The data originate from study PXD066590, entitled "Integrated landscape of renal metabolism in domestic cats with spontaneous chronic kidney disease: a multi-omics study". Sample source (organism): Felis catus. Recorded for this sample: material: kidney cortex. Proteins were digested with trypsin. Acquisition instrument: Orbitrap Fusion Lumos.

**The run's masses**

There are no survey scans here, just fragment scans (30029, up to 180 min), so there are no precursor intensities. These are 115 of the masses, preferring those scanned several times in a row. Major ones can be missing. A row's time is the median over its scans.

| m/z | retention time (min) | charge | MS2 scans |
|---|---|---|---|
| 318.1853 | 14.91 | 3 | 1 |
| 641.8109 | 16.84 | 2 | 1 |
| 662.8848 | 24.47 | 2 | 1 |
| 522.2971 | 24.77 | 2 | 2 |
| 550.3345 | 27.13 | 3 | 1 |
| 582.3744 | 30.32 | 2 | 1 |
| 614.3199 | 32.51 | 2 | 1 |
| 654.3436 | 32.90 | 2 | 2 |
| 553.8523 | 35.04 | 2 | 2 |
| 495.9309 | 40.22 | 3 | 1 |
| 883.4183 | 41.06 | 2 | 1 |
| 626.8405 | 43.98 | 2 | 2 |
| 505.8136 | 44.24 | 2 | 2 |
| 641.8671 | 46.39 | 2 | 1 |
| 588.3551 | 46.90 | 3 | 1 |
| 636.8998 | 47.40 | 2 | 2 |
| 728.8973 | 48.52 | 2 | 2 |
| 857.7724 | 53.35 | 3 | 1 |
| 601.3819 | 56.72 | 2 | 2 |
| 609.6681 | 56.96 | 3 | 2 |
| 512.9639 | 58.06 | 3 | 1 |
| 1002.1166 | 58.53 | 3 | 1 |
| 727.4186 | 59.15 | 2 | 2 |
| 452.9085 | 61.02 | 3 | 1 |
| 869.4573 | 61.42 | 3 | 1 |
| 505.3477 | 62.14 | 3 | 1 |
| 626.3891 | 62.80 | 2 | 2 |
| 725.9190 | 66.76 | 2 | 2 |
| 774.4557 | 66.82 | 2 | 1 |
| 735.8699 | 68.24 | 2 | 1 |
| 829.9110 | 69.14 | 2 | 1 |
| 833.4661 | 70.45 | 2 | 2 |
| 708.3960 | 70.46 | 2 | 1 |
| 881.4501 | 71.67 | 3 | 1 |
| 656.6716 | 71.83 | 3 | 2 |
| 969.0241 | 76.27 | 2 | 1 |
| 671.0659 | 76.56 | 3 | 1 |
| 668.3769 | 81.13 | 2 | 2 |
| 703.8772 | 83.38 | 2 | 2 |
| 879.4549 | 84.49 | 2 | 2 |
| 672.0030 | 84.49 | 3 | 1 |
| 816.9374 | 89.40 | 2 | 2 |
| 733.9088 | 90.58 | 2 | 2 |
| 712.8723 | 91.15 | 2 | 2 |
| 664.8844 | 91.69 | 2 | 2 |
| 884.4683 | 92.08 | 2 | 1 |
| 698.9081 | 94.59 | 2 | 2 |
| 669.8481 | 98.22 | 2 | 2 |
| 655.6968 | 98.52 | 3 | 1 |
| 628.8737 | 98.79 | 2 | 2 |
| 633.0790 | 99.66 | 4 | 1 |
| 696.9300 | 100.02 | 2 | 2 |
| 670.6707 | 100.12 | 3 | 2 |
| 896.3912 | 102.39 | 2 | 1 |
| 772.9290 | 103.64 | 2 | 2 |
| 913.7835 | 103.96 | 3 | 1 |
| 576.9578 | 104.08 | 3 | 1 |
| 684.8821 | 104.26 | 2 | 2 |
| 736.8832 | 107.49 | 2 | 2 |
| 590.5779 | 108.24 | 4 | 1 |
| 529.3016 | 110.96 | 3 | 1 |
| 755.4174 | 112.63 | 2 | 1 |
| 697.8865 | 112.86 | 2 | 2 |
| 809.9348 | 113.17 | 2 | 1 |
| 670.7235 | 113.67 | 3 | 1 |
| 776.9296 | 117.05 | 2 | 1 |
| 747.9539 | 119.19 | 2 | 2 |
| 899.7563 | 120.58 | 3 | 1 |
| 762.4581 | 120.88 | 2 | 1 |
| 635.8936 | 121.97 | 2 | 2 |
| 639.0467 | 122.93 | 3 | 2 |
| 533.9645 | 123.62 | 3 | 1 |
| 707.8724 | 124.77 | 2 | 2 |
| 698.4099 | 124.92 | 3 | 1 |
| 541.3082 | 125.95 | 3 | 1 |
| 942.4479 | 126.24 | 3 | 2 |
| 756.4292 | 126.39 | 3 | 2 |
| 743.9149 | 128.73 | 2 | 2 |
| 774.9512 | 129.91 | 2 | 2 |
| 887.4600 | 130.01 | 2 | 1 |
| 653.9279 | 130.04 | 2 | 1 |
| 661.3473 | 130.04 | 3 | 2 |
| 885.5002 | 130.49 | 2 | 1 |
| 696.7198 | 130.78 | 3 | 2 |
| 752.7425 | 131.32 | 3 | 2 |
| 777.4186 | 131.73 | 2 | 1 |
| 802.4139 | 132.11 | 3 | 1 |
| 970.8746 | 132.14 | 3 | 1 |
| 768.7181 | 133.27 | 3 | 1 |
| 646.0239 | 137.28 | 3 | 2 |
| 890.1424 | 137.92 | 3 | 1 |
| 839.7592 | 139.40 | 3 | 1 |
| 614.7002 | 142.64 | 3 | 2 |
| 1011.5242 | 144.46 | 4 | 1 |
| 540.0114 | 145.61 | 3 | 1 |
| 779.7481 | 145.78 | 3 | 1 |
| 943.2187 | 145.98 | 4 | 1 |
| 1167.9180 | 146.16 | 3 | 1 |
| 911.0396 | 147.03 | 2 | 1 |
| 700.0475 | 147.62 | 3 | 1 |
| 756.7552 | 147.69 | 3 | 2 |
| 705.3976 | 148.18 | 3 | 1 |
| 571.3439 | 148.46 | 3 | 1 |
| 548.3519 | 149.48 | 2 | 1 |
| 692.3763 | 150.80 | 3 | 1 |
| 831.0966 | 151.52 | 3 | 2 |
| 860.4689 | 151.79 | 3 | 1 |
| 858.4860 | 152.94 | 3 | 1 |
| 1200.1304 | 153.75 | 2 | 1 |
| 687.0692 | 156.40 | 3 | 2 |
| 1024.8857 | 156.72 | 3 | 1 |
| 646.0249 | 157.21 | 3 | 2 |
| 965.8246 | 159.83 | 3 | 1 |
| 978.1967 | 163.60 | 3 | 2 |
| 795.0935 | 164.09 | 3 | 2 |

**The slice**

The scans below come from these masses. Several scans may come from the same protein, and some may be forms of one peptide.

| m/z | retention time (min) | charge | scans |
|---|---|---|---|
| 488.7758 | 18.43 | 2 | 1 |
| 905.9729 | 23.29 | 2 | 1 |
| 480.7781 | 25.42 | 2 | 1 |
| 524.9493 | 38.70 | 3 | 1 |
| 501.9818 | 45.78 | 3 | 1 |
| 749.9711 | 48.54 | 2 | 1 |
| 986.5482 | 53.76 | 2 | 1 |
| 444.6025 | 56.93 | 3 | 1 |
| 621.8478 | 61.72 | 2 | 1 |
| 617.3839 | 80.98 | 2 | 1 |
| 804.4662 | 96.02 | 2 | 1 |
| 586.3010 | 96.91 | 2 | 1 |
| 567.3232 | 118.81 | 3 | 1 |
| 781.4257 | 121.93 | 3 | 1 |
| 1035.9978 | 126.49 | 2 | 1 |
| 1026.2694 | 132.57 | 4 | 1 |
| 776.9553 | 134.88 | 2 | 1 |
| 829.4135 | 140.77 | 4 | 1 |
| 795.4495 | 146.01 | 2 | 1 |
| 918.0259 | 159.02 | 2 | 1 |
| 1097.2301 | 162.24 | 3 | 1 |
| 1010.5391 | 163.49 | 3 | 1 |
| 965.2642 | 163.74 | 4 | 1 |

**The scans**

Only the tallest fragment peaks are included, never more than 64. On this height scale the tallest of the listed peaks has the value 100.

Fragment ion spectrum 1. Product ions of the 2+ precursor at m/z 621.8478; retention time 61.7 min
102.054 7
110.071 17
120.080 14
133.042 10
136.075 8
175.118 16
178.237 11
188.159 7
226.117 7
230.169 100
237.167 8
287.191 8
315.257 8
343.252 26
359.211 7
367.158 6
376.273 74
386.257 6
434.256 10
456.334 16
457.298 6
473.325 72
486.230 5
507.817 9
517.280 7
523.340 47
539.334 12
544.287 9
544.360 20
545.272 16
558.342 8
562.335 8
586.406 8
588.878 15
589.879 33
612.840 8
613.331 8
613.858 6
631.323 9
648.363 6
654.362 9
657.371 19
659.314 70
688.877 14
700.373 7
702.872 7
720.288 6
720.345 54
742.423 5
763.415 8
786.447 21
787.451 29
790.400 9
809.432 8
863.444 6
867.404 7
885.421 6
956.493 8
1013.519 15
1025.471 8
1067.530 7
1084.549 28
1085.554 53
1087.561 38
Ion assignments:
120.080	F immonium
230.169	intact tag
287.191	b1
376.273	y1
434.256	b2
523.340	y2
612.840	prec-18^2
613.331	prec-17^2
720.345	b5
809.432	y5
867.404	b6
956.493	y6
Match: [TMT6plex]-GFGNDFK[TMT6plex]
Reliability: fairly confident, 85%
Runners-up: another sequence or form [doubtful, 15%]
From: Beta-hexosaminidase (HEXA, G4XSV9)

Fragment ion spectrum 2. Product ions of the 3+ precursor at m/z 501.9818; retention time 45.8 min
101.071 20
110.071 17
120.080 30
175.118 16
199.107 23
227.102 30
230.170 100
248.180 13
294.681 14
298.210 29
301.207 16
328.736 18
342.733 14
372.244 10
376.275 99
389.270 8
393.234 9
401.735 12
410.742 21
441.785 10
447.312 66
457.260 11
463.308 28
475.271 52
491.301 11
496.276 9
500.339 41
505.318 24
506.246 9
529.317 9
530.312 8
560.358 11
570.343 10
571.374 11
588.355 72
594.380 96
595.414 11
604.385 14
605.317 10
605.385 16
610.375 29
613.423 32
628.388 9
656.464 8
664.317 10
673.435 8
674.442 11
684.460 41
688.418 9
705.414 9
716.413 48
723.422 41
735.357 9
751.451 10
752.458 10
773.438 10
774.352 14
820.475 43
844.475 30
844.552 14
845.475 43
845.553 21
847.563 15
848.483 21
Ion assignments:
120.080	F immonium
230.170	intact tag
298.210	b4-18^2
342.733	b5^2
376.275	y1
401.735	y5-18^2
410.742	y5^2
447.312	y2
500.339	b3
529.317	b8^2
594.380	y3
595.414	b4-18
613.423	b4
656.464	a5
684.460	b5
705.414	y4-18
723.422	y4
820.475	y5
Match: AAK[TMT6plex]LAPEFAK[TMT6plex]
Reliability: confident, 99%
From: Peroxiredoxin-6 (PRDX6, A0ABI7WDJ7)

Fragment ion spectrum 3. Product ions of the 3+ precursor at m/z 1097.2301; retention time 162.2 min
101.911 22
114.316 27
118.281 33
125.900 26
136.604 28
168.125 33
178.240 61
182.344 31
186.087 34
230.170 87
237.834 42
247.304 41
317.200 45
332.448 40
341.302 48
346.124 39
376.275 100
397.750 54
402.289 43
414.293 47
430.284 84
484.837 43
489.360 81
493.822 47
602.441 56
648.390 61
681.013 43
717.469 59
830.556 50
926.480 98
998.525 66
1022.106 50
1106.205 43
Ion assignments:
230.170	intact tag
346.124	int TDE
376.275	y1
414.293	b2
489.360	y2
602.441	y3
648.390	b4
717.469	y4
830.556	y5
926.480	b6
Match: [TMT6plex]-ALYAYDAQDTDELSFNANDIIDIIK[TMT6plex]
Reliability: fairly confident, 90%
From: Myosin IE (MYO1E, A0ABI7Y7P5)

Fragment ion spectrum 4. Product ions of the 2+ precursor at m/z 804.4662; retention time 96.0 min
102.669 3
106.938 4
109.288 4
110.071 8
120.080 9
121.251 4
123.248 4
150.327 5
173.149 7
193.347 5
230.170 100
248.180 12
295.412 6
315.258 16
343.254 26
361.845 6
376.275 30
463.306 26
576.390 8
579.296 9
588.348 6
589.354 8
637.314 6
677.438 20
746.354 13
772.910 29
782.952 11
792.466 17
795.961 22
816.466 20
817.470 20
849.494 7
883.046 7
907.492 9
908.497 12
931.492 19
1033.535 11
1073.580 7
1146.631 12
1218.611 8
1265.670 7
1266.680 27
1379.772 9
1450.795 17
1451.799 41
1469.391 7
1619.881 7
Ion assignments:
230.170	intact tag
315.258	a1
343.254	b1
376.275	y1
463.306	y2
576.390	y3
677.438	y4
792.466	y5
816.466	b6
817.470	b6 isotope
907.492	y6
931.492	b7
1265.670	y10
Match: [TMT6plex]-IGSTIDDTISK[TMT6plex]
Reliability: confident, 99%
From: ENTH domain-containing protein (CLINT1, A0ABI7WVI9)

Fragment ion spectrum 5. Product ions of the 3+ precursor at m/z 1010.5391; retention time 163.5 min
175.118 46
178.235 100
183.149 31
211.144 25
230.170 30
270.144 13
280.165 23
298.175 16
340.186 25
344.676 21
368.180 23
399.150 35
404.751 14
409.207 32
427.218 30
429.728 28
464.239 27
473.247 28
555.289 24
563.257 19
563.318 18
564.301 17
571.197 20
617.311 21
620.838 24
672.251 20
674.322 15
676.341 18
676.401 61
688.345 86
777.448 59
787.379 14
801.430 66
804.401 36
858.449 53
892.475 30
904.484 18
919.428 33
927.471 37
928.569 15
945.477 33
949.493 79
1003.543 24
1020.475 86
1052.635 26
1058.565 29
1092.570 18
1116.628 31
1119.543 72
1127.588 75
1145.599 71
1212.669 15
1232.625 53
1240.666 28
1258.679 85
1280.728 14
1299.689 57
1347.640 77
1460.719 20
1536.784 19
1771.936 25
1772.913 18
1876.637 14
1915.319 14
Ion assignments:
175.118	y1
183.149	int LP-28
211.144	int LP
230.170	intact tag
280.165	int SLP-18
298.175	int SLP
427.218	int PLSE
563.257	y4
617.311	b5
676.341	y5
688.345	b6
787.379	y6-17
801.430	b7
804.401	y6
858.449	b8
919.428	y7
927.471	b9-18
945.477	b9
1020.475	y8
1058.565	b10
1119.543	y9
1127.588	b11-18
1145.599	b11
1232.625	y10
1240.666	b12-18
1258.679	b12
1771.936	y15
Match: [TMT6plex]-GEGSGALGSLSLPLSELLVTDQLC[Carbamidomethyl]LDR
Reliability: confident, 99%
From: Extended synaptotagmin 1 (ESYT1, A0ABI7ZPZ3)

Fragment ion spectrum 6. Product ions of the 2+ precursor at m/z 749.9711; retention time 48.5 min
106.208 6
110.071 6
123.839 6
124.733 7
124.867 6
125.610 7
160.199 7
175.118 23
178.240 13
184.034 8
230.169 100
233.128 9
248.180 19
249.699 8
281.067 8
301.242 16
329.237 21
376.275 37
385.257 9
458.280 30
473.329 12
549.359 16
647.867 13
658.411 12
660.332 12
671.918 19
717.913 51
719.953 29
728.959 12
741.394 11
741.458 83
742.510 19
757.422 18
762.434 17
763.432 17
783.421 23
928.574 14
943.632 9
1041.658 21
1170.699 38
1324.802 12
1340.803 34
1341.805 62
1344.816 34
Ion assignments:
175.118	y1
230.169	intact tag
301.242	a1
329.237	b1
385.257	y3
458.280	b2
741.458	prec-17^2
742.510	y4
757.422	b5
928.574	y6
1041.658	y7
1170.699	y8
Match: [TMT6plex]-VELGEK[TMT6plex]PLR
Reliability: confident, 99%
From: Extended synaptotagmin 1 (ESYT1, A0ABI7ZPZ3)

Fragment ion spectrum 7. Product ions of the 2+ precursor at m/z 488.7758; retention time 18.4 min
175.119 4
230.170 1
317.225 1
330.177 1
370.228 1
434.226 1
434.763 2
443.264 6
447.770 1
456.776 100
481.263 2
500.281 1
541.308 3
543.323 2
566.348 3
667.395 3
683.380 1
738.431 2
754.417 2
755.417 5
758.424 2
Ion assignments:
175.119	y1
230.170	intact tag
330.177	y3-17
370.228	b2-64
434.226	b2
456.776	prec-64^2
543.323	y5
566.348	b4-64
667.395	b5-64
738.431	b6-64
Match: [TMT6plex]-GM[Oxidation]PVTAR
Reliability: fairly confident, 90%
From: Peroxiredoxin-6 (PRDX6, A0ABI7WDJ7)

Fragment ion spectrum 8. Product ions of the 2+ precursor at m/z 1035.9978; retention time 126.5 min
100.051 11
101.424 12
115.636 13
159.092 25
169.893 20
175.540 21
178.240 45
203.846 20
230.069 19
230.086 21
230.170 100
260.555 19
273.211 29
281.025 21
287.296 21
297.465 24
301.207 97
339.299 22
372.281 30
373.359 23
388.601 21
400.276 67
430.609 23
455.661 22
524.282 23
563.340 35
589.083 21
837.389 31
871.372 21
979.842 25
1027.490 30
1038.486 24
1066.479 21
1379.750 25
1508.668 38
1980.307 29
Ion assignments:
159.092	W immonium
230.170	intact tag
273.211	a1
301.207	b1
372.281	a2
400.276	b2
563.340	b3
837.389	y6
1027.490	prec-17^2
1038.486	b7
1508.668	y12
Match: [TMT6plex]-AVYSNNC[Carbamidomethyl]PVWEEAFR
Reliability: fairly confident, 90%
From: Extended synaptotagmin 1 (ESYT1, A0ABI7ZPZ3)

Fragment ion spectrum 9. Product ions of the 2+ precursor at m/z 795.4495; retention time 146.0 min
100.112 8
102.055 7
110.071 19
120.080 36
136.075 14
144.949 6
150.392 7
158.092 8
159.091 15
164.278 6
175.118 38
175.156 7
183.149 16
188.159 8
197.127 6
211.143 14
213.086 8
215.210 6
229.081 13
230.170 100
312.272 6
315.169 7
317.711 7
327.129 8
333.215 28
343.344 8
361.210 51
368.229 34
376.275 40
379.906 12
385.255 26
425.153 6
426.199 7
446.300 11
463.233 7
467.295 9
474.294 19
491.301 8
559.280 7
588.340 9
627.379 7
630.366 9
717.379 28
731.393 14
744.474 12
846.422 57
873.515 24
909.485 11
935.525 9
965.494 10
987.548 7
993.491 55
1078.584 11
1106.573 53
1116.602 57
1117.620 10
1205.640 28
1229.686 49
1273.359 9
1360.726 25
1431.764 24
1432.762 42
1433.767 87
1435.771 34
Ion assignments:
102.055	E immonium
120.080	F immonium
158.092	y1-17
175.118	y1
183.149	int PL-28
197.127	int VP
211.143	int PL
230.170	intact tag
333.215	a1
361.210	b1
368.229	y3-17
385.255	y3
446.300	a2
467.295	y4-17
474.294	b2
588.340	b4
717.379	b5
744.474	y6
846.422	b6
873.515	y7
965.494	a7
993.491	b7
1078.584	a8
1106.573	b8
1116.602	y10
1205.640	b9
1229.686	y11
Match: [TMT6plex]-MLGGEEFLVPLR
Reliability: confident, 99%
From: Ubiquitin-like protein ISG15 (ISG15, B3IX46)

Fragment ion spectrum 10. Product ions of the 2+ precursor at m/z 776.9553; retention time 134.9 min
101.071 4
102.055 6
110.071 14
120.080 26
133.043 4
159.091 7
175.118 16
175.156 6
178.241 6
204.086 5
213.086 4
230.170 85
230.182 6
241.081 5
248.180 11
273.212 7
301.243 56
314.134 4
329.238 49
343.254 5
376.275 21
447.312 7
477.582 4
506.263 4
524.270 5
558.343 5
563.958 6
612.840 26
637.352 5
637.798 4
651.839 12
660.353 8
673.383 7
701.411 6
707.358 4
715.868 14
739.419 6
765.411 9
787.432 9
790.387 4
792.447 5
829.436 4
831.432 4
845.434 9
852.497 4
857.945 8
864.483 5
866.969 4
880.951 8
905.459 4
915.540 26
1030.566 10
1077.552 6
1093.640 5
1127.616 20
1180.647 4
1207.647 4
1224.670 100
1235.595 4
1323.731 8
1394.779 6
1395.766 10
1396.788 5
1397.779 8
Ion assignments:
101.071	Q immonium
159.091	W immonium
175.118	y1
213.086	int PD
230.170	intact tag
301.243	a1
314.134	int PDT
329.238	b1
524.270	int PPDTI
612.840	y10^2
637.352	int PPDTII
701.411	y5
739.419	b5
852.497	b6
915.540	y7
1030.566	y8
1093.640	b8
1127.616	y9
1207.647	y10-17
1224.670	y10
Match: [TMT6plex]-VPPDTIIQVWR
Reliability: confident, 99%
From: Beta-hexosaminidase (HEXA, G4XSV9)

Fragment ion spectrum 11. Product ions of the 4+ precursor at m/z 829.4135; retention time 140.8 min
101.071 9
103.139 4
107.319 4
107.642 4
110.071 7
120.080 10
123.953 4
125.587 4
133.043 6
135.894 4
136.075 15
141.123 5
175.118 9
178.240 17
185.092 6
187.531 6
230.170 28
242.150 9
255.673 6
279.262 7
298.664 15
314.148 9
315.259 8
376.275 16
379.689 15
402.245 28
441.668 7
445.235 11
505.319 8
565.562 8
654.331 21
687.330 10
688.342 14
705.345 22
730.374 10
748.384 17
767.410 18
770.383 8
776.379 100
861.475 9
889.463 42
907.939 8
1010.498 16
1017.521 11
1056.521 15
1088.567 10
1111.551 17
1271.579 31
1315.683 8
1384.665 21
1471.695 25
Ion assignments: nothing assigned
Match: unknown

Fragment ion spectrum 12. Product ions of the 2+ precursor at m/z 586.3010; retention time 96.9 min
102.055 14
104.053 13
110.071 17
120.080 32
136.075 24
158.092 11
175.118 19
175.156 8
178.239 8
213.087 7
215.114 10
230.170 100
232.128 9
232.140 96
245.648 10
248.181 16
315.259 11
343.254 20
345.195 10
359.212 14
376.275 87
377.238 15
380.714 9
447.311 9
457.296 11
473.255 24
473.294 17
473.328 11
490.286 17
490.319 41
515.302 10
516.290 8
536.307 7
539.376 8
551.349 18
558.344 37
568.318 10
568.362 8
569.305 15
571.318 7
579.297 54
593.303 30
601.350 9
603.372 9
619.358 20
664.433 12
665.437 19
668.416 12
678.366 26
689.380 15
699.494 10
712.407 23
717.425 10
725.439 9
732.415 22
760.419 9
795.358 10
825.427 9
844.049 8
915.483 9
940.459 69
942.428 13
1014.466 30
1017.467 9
Ion assignments:
120.080	F immonium
158.092	y1-17
175.118	y1
215.114	y2-17
230.170	intact tag
232.140	y2
377.238	b1
579.297	b3
593.303	y5
678.366	b4
795.358	y7
825.427	b5
940.459	b6
Match: [TMT6plex]-FSDVFDGR
Reliability: confident, 99%
From: Eukaryotic translation initiation factor 2 alpha kinase 2 (EIF2AK2, A0ABI7XKG6)

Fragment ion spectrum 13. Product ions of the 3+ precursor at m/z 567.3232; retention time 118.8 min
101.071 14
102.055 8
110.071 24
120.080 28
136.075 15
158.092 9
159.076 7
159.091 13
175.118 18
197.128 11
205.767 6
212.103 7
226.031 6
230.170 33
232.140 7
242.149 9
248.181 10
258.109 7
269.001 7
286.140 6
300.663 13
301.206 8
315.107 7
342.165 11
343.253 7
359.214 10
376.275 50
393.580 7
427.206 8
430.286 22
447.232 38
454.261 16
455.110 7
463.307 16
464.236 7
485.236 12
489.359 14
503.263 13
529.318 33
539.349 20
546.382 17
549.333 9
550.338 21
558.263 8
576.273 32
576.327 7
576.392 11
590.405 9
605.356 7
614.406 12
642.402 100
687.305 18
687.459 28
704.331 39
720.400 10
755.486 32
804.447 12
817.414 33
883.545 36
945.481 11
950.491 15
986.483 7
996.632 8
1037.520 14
Ion assignments:
101.071	Q immonium
102.055	E immonium
158.092	y1-17
159.076	int AS
175.118	y1
230.170	intact tag
232.140	y2
242.149	int LQ
258.109	int QE
359.214	b1
447.232	y5
464.236	y9-18^2
529.318	b3
558.263	y6-18
576.273	y6
614.406	a4
642.402	b4
687.305	y7-17
704.331	y7
755.486	b5
817.414	y8
883.545	b6
945.481	y9
996.632	b7
Match: [TMT6plex]-ELGLLQLQEGASGR
Reliability: confident, 99%
From: Tetratricopeptide repeat protein 39B (TTC39B, A0ABI7XN00)

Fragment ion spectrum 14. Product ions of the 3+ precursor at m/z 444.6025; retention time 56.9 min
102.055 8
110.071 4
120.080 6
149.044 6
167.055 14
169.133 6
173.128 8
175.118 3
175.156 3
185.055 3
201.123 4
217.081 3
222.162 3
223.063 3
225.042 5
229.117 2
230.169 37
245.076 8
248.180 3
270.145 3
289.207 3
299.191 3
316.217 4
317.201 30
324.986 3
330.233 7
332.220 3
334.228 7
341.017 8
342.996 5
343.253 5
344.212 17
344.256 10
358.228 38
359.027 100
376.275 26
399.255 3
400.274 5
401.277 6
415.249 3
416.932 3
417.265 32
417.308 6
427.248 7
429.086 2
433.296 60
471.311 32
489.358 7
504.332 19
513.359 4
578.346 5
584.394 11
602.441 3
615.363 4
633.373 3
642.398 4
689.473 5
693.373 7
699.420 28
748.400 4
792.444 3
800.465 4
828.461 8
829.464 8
Ion assignments:
102.055	E immonium
230.169	intact tag
330.233	a1
358.228	b1
376.275	y1
433.296	y2
504.332	y3
615.363	y4-18
633.373	y4
699.420	b4
800.465	a5
828.461	b5
829.464	b5 isotope
Match: [TMT6plex]-QVIEEAGK[TMT6plex]
Reliability: fairly confident, 95%
From: Diacylglycerol kinase (DGKH, A0ABI7Y3F1)

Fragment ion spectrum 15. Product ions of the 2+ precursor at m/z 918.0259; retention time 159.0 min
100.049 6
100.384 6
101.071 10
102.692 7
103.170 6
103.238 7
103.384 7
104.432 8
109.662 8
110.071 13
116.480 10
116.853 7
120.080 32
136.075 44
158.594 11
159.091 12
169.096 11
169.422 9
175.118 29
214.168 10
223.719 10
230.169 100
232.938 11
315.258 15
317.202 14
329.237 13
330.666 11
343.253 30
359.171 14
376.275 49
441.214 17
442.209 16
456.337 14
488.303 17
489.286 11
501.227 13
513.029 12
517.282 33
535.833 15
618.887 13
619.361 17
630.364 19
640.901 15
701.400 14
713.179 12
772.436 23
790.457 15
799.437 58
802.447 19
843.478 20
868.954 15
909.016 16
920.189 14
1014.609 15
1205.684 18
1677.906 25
Ion assignments:
136.075	Y immonium
175.118	y1
230.169	intact tag
317.202	b1
489.286	a3
517.282	b3
630.364	b4
701.400	b5
772.436	b6
843.478	b7
909.016	prec-18^2
1205.684	y11
Match: [TMT6plex]-SAELAAALLSVYLER
Reliability: confident, 99%
From: Extended synaptotagmin 1 (ESYT1, A0ABI7ZPZ3)

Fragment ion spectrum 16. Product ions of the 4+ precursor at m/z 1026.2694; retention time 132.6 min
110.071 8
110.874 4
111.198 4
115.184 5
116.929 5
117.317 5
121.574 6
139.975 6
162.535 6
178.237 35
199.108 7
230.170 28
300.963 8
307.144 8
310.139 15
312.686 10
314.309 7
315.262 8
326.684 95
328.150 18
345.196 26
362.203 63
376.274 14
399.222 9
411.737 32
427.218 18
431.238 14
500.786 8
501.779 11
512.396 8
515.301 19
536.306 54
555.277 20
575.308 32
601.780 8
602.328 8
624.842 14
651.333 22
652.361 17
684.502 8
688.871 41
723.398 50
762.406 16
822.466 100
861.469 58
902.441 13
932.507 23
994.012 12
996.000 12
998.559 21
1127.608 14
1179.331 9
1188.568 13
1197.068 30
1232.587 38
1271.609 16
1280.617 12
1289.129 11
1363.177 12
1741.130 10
Ion assignments: nothing assigned
Match: not identified

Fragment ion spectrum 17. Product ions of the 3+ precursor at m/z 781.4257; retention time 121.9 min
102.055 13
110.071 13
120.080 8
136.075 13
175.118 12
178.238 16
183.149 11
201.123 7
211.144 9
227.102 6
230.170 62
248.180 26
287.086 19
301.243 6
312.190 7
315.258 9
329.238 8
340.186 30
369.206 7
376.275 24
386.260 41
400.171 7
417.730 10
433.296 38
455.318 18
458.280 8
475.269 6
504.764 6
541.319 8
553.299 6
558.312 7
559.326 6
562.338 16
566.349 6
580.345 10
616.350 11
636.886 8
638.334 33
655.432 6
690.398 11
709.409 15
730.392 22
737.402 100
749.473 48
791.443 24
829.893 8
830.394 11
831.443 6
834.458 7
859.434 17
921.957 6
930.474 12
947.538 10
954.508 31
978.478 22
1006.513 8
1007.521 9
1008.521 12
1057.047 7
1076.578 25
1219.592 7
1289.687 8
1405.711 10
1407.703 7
Ion assignments:
102.055	E immonium
136.075	Y immonium
230.170	intact tag
340.186	int PIE
376.275	y1
433.296	y2
475.269	b3
553.299	int PIEVN
562.338	y3
638.334	b4
690.398	y4
709.409	a5
737.402	b5
791.443	y5
834.458	b6
947.538	b7
954.508	y6
1076.578	b8
1289.687	b10
Match: [TMT6plex]-SGTYVPIEVNVYTQEGK[TMT6plex]
Reliability: confident, 99%
From: gamma-glutamylcyclotransferase (GGCT, A0ABI7Y8X8)

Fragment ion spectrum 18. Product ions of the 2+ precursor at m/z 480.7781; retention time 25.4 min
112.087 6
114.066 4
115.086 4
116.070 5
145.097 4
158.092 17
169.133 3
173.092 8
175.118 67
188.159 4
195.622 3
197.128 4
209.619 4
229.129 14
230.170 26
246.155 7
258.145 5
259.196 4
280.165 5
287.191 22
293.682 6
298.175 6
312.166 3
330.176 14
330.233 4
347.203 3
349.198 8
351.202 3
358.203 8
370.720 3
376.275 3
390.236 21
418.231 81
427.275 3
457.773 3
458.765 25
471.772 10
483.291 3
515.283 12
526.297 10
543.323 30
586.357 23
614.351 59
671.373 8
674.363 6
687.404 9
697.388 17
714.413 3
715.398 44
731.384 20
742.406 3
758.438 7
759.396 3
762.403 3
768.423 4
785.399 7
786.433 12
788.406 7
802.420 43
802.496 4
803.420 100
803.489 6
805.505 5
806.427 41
Against scan 7, the neutral mass is about 16.00 Da lighter. The peaks in common include scan 7's y1 and y5. Shifted by that mass: scan 7's b2 to 418.231.
Ion assignments:
112.087	R-17 immonium
145.097	int TA-28
158.092	y1-17
169.133	int PV-28
173.092	int TA
175.118	y1
197.128	int PV
229.129	y2-17
230.170	intact tag
246.155	y2
259.196	a1
280.165	int PVT-18
287.191	b1
298.175	int PVT
330.176	y3-17
347.203	y3
390.236	a2
418.231	b2
471.772	prec-18^2
515.283	b3
526.297	y5-17
543.323	y5
586.357	a4
614.351	b4
674.363	y6
687.404	a5
697.388	b5-18
715.398	b5
758.438	a6
768.423	b6-18
786.433	b6
Match: [TMT6plex]-GMPVTAR
Reliability: confident, 99%
From: Peroxiredoxin-6 (PRDX6, A0ABI7WDJ7)

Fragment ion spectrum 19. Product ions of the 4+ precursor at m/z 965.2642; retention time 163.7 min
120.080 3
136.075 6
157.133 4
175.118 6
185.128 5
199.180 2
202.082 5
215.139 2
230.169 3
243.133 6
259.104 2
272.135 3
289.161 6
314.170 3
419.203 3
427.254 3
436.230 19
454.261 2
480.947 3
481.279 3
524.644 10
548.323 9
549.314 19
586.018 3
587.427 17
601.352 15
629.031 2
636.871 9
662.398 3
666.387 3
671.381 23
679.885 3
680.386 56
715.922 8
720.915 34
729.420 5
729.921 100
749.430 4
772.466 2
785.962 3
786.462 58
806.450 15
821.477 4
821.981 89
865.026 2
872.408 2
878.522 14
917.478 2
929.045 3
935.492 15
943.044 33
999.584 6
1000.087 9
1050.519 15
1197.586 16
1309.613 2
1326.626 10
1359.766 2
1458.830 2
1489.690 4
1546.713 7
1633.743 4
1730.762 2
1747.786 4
Ion assignments:
120.080	F immonium
136.075	Y immonium
157.133	int IA-28
175.118	y1
185.128	int IA
202.082	int NS
215.139	int LE-28
230.169	intact tag
243.133	int LE
259.104	int NSG
272.135	y2-17
289.161	y2
314.170	int ALE
419.203	y3-17
427.254	int IALE
436.230	y3
549.314	y4
587.427	b1
601.352	b7^2
636.871	b8^2
662.398	y5
671.381	b9-18^2
680.386	b9^2
720.915	b10-18^2
729.921	b10^2
749.430	y6
786.462	b11^2
806.450	y7
821.981	b12^2
878.522	b13^2
917.478	y8-18
935.492	y8
943.044	b14^2
999.584	b15^2
1000.087	b15^2 isotope
1050.519	y9
1197.586	y10
1309.613	y11-17
1326.626	y11
1359.766	b9
1458.830	b10
1489.690	y12
1546.713	y13
1633.743	y14
1730.762	y15-17
1747.786	y15
Match: [TMT6plex]-K[TMT6plex]PPTFGDASVIALELLNSGYEFDEGSIIFNR
Reliability: confident, 99%
From: ATP synthase subunit gamma (ATP5F1C, A0ABI7YGW2)

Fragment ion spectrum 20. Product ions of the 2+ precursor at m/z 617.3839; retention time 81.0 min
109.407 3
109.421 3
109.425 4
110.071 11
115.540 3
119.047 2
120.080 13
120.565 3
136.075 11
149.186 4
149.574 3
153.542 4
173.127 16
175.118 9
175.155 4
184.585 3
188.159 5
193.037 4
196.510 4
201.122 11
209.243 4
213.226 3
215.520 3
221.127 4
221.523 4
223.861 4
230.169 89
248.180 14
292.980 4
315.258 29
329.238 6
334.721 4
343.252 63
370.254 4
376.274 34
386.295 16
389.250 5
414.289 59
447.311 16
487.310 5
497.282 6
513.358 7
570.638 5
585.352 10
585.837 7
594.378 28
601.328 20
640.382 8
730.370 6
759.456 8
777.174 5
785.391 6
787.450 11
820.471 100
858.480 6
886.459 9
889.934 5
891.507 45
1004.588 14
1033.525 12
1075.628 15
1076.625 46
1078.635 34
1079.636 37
Against scan 2, this peptide measures about 270.17 Da lighter. Recurring here: that scan's y1, y2, y3 and y5. Moved by the same mass: scan 2's b4 to 343.252 (b1 here), b5 to 414.289 (b2 here).
Ion assignments:
120.080	F immonium
230.169	intact tag
315.258	a1
343.252	b1
376.274	y1
386.295	a2
414.289	b2
447.311	y2
594.378	y3
640.382	b4
759.456	a5
787.450	b5
820.471	y5
858.480	b6
891.507	y6
Match: [TMT6plex]-LAPEFAK[TMT6plex]
Reliability: fairly confident, 85%
Runners-up: another sequence or form [doubtful, 15%]
From: Peroxiredoxin-6 (PRDX6, A0ABI7WDJ7)

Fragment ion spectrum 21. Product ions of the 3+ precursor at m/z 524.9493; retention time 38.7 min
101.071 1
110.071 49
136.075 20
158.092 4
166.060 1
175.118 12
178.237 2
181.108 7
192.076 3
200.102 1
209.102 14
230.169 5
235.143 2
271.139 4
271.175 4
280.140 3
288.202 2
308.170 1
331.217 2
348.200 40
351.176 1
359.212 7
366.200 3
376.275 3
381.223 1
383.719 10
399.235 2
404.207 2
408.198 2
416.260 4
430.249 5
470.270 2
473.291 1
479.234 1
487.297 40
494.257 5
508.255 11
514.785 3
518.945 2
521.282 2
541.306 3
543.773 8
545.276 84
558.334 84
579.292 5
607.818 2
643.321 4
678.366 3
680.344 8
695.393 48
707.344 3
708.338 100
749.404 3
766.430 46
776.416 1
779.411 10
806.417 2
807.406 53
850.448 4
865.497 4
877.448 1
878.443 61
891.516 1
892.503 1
Ion assignments:
101.071	Q immonium
110.071	H immonium
136.075	Y immonium
158.092	y1-17
175.118	y1
181.108	int AH-28
200.102	int AQ
209.102	int AH
230.169	intact tag
271.139	int AAQ
271.175	y2-17
280.140	int AHA
288.202	y2
308.170	int VAH
331.217	a1
348.200	y6^2
351.176	int AHAA
359.212	b1
383.719	y7^2
399.235	y3-17
408.198	int HAAQ
416.260	y3
430.249	b2
470.270	y4-17
487.297	y4
508.255	b7^2
514.785	y9^2
518.945	prec-18^3
541.306	y5-17
543.773	b8^2
545.276	b3
558.334	y5
579.292	b9^2
607.818	y11^2
643.321	b10^2
678.366	y6-17
680.344	a4
695.393	y6
708.338	b4
749.404	y7-17
766.430	y7
779.411	a5
807.406	b5
850.448	a6
865.497	y8
878.443	b6
Match: [TMT6plex]-EADYVAHAAQLR
Reliability: confident, 99%
From: Heme-binding protein 1 (HEBP1, A0ABI7ZAY5)

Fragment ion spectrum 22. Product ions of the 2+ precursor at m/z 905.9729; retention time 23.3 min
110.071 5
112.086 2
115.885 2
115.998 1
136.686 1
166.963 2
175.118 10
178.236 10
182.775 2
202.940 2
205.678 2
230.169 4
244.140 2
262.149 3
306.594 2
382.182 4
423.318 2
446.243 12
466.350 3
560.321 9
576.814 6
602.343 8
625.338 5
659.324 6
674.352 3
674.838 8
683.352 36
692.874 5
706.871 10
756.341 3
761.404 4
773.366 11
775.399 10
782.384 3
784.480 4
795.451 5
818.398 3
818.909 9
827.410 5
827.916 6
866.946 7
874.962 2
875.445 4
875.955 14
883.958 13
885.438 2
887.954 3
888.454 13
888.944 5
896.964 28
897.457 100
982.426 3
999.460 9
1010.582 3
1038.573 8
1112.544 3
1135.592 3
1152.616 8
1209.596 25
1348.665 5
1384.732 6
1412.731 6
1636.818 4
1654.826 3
Ion assignments:
110.071	H immonium
112.086	R-17 immonium
175.118	y1
230.169	intact tag
244.140	y2-18
262.149	y2
382.182	y3-17
446.243	b2
576.814	b8^2
602.343	b3
625.338	b9^2
659.324	y5
674.352	y11-18^2
674.838	y11-17^2
683.352	y11^2
706.871	b10^2
756.341	y6-17
773.366	y6
775.399	b11^2
795.451	b5-17
818.909	b12^2
896.964	prec-18^2
897.457	prec-17^2
982.426	y8-17
999.460	y8
1010.582	a7
1038.573	b7
1112.544	y9
1135.592	b8-17
1152.616	b8
1209.596	y10
1348.665	y11-17
1384.732	a10
1412.731	b10
1636.818	b12
Match: [TMT6plex]-TDRPLPENPYHSR
Reliability: confident, 99%
From: NADH dehydrogenase [ubiquinone] 1 alpha subcomplex subunit 8 (NDUFA8, A0ABI7XNX2)

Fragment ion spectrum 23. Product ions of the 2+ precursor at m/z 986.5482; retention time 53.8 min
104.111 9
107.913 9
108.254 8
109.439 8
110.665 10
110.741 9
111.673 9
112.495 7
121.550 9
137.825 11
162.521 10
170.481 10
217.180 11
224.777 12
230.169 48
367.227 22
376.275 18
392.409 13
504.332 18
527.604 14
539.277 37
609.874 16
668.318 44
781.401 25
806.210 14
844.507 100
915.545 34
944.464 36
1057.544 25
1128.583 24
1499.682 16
Ion assignments:
230.169	intact tag
367.227	b1
376.275	y1
504.332	y2
539.277	b3
668.318	b4
781.401	b5
844.507	y6
915.545	y7
944.464	b6
1057.544	b7
1128.583	b8
Match: [TMT6plex]-HGDEIYIAPSGVQK[TMT6plex]
Reliability: confident, 99%
From: Methylthioribulose-1-phosphate dehydratase (APIP, A0ABI7YLJ1)

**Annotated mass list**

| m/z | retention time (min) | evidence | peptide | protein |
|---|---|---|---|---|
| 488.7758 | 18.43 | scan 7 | [TMT6plex]-GM[Oxidation]PVTAR | PRDX6 |
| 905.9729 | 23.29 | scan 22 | [TMT6plex]-TDRPLPENPYHSR | NDUFA8 |
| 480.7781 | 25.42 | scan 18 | [TMT6plex]-GMPVTAR | PRDX6 |
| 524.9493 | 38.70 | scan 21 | [TMT6plex]-EADYVAHAAQLR | HEBP1 |
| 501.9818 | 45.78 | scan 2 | AAK[TMT6plex]LAPEFAK[TMT6plex] | PRDX6 |
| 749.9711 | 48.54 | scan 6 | [TMT6plex]-VELGEK[TMT6plex]PLR | ESYT1 |
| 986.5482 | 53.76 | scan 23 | [TMT6plex]-HGDEIYIAPSGVQK[TMT6plex] | APIP |
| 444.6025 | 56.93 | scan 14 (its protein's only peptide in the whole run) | [TMT6plex]-QVIEEAGK[TMT6plex] | DGKH (rests on one peptide) |
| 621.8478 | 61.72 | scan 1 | [TMT6plex]-GFGNDFK[TMT6plex] | HEXA |
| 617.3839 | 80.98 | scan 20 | [TMT6plex]-LAPEFAK[TMT6plex] | PRDX6 |
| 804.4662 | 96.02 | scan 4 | [TMT6plex]-IGSTIDDTISK[TMT6plex] | CLINT1 |
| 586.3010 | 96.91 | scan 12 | [TMT6plex]-FSDVFDGR | EIF2AK2 |
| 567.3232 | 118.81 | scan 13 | [TMT6plex]-ELGLLQLQEGASGR | TTC39B |
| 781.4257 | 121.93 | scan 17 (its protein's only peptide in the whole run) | [TMT6plex]-SGTYVPIEVNVYTQEGK[TMT6plex] | GGCT (rests on one peptide) |
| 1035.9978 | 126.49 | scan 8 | [TMT6plex]-AVYSNNC[Carbamidomethyl]PVWEEAFR | ESYT1 |
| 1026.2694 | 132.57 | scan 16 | unassigned | - |
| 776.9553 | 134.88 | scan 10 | [TMT6plex]-VPPDTIIQVWR | HEXA |
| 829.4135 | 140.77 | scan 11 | unassigned | - |
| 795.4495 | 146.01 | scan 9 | [TMT6plex]-MLGGEEFLVPLR | ISG15 |
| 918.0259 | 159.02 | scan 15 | [TMT6plex]-SAELAAALLSVYLER | ESYT1 |
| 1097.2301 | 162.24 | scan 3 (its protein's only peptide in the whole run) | [TMT6plex]-ALYAYDAQDTDELSFNANDIIDIIK[TMT6plex] | MYO1E (rests on one peptide) |
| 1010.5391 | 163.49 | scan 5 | [TMT6plex]-GEGSGALGSLSLPLSELLVTDQLC[Carbamidomethyl]LDR | ESYT1 |
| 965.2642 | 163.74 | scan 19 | [TMT6plex]-K[TMT6plex]PPTFGDASVIALELLNSGYEFDEGSIIFNR | ATP5F1C |

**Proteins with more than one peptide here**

- Scans 1 and 10: 2 peptides of Beta-hexosaminidase (HEXA, G4XSV9). These scans cover residues 343-349 and 383-393 of its 529 residues.
- Scans 2, 7, 18 and 20: 3 peptides of Peroxiredoxin-6 (PRDX6, A0ABI7WDJ7). These scans cover residues 54-63 and 126-132 of its 224 residues.
- Scans 5, 6, 8 and 15: 4 peptides of Extended synaptotagmin 1 (ESYT1, A0ABI7ZPZ3). These scans cover residues 184-192, 516-530, 792-806 and 867-893 of its 1100 residues.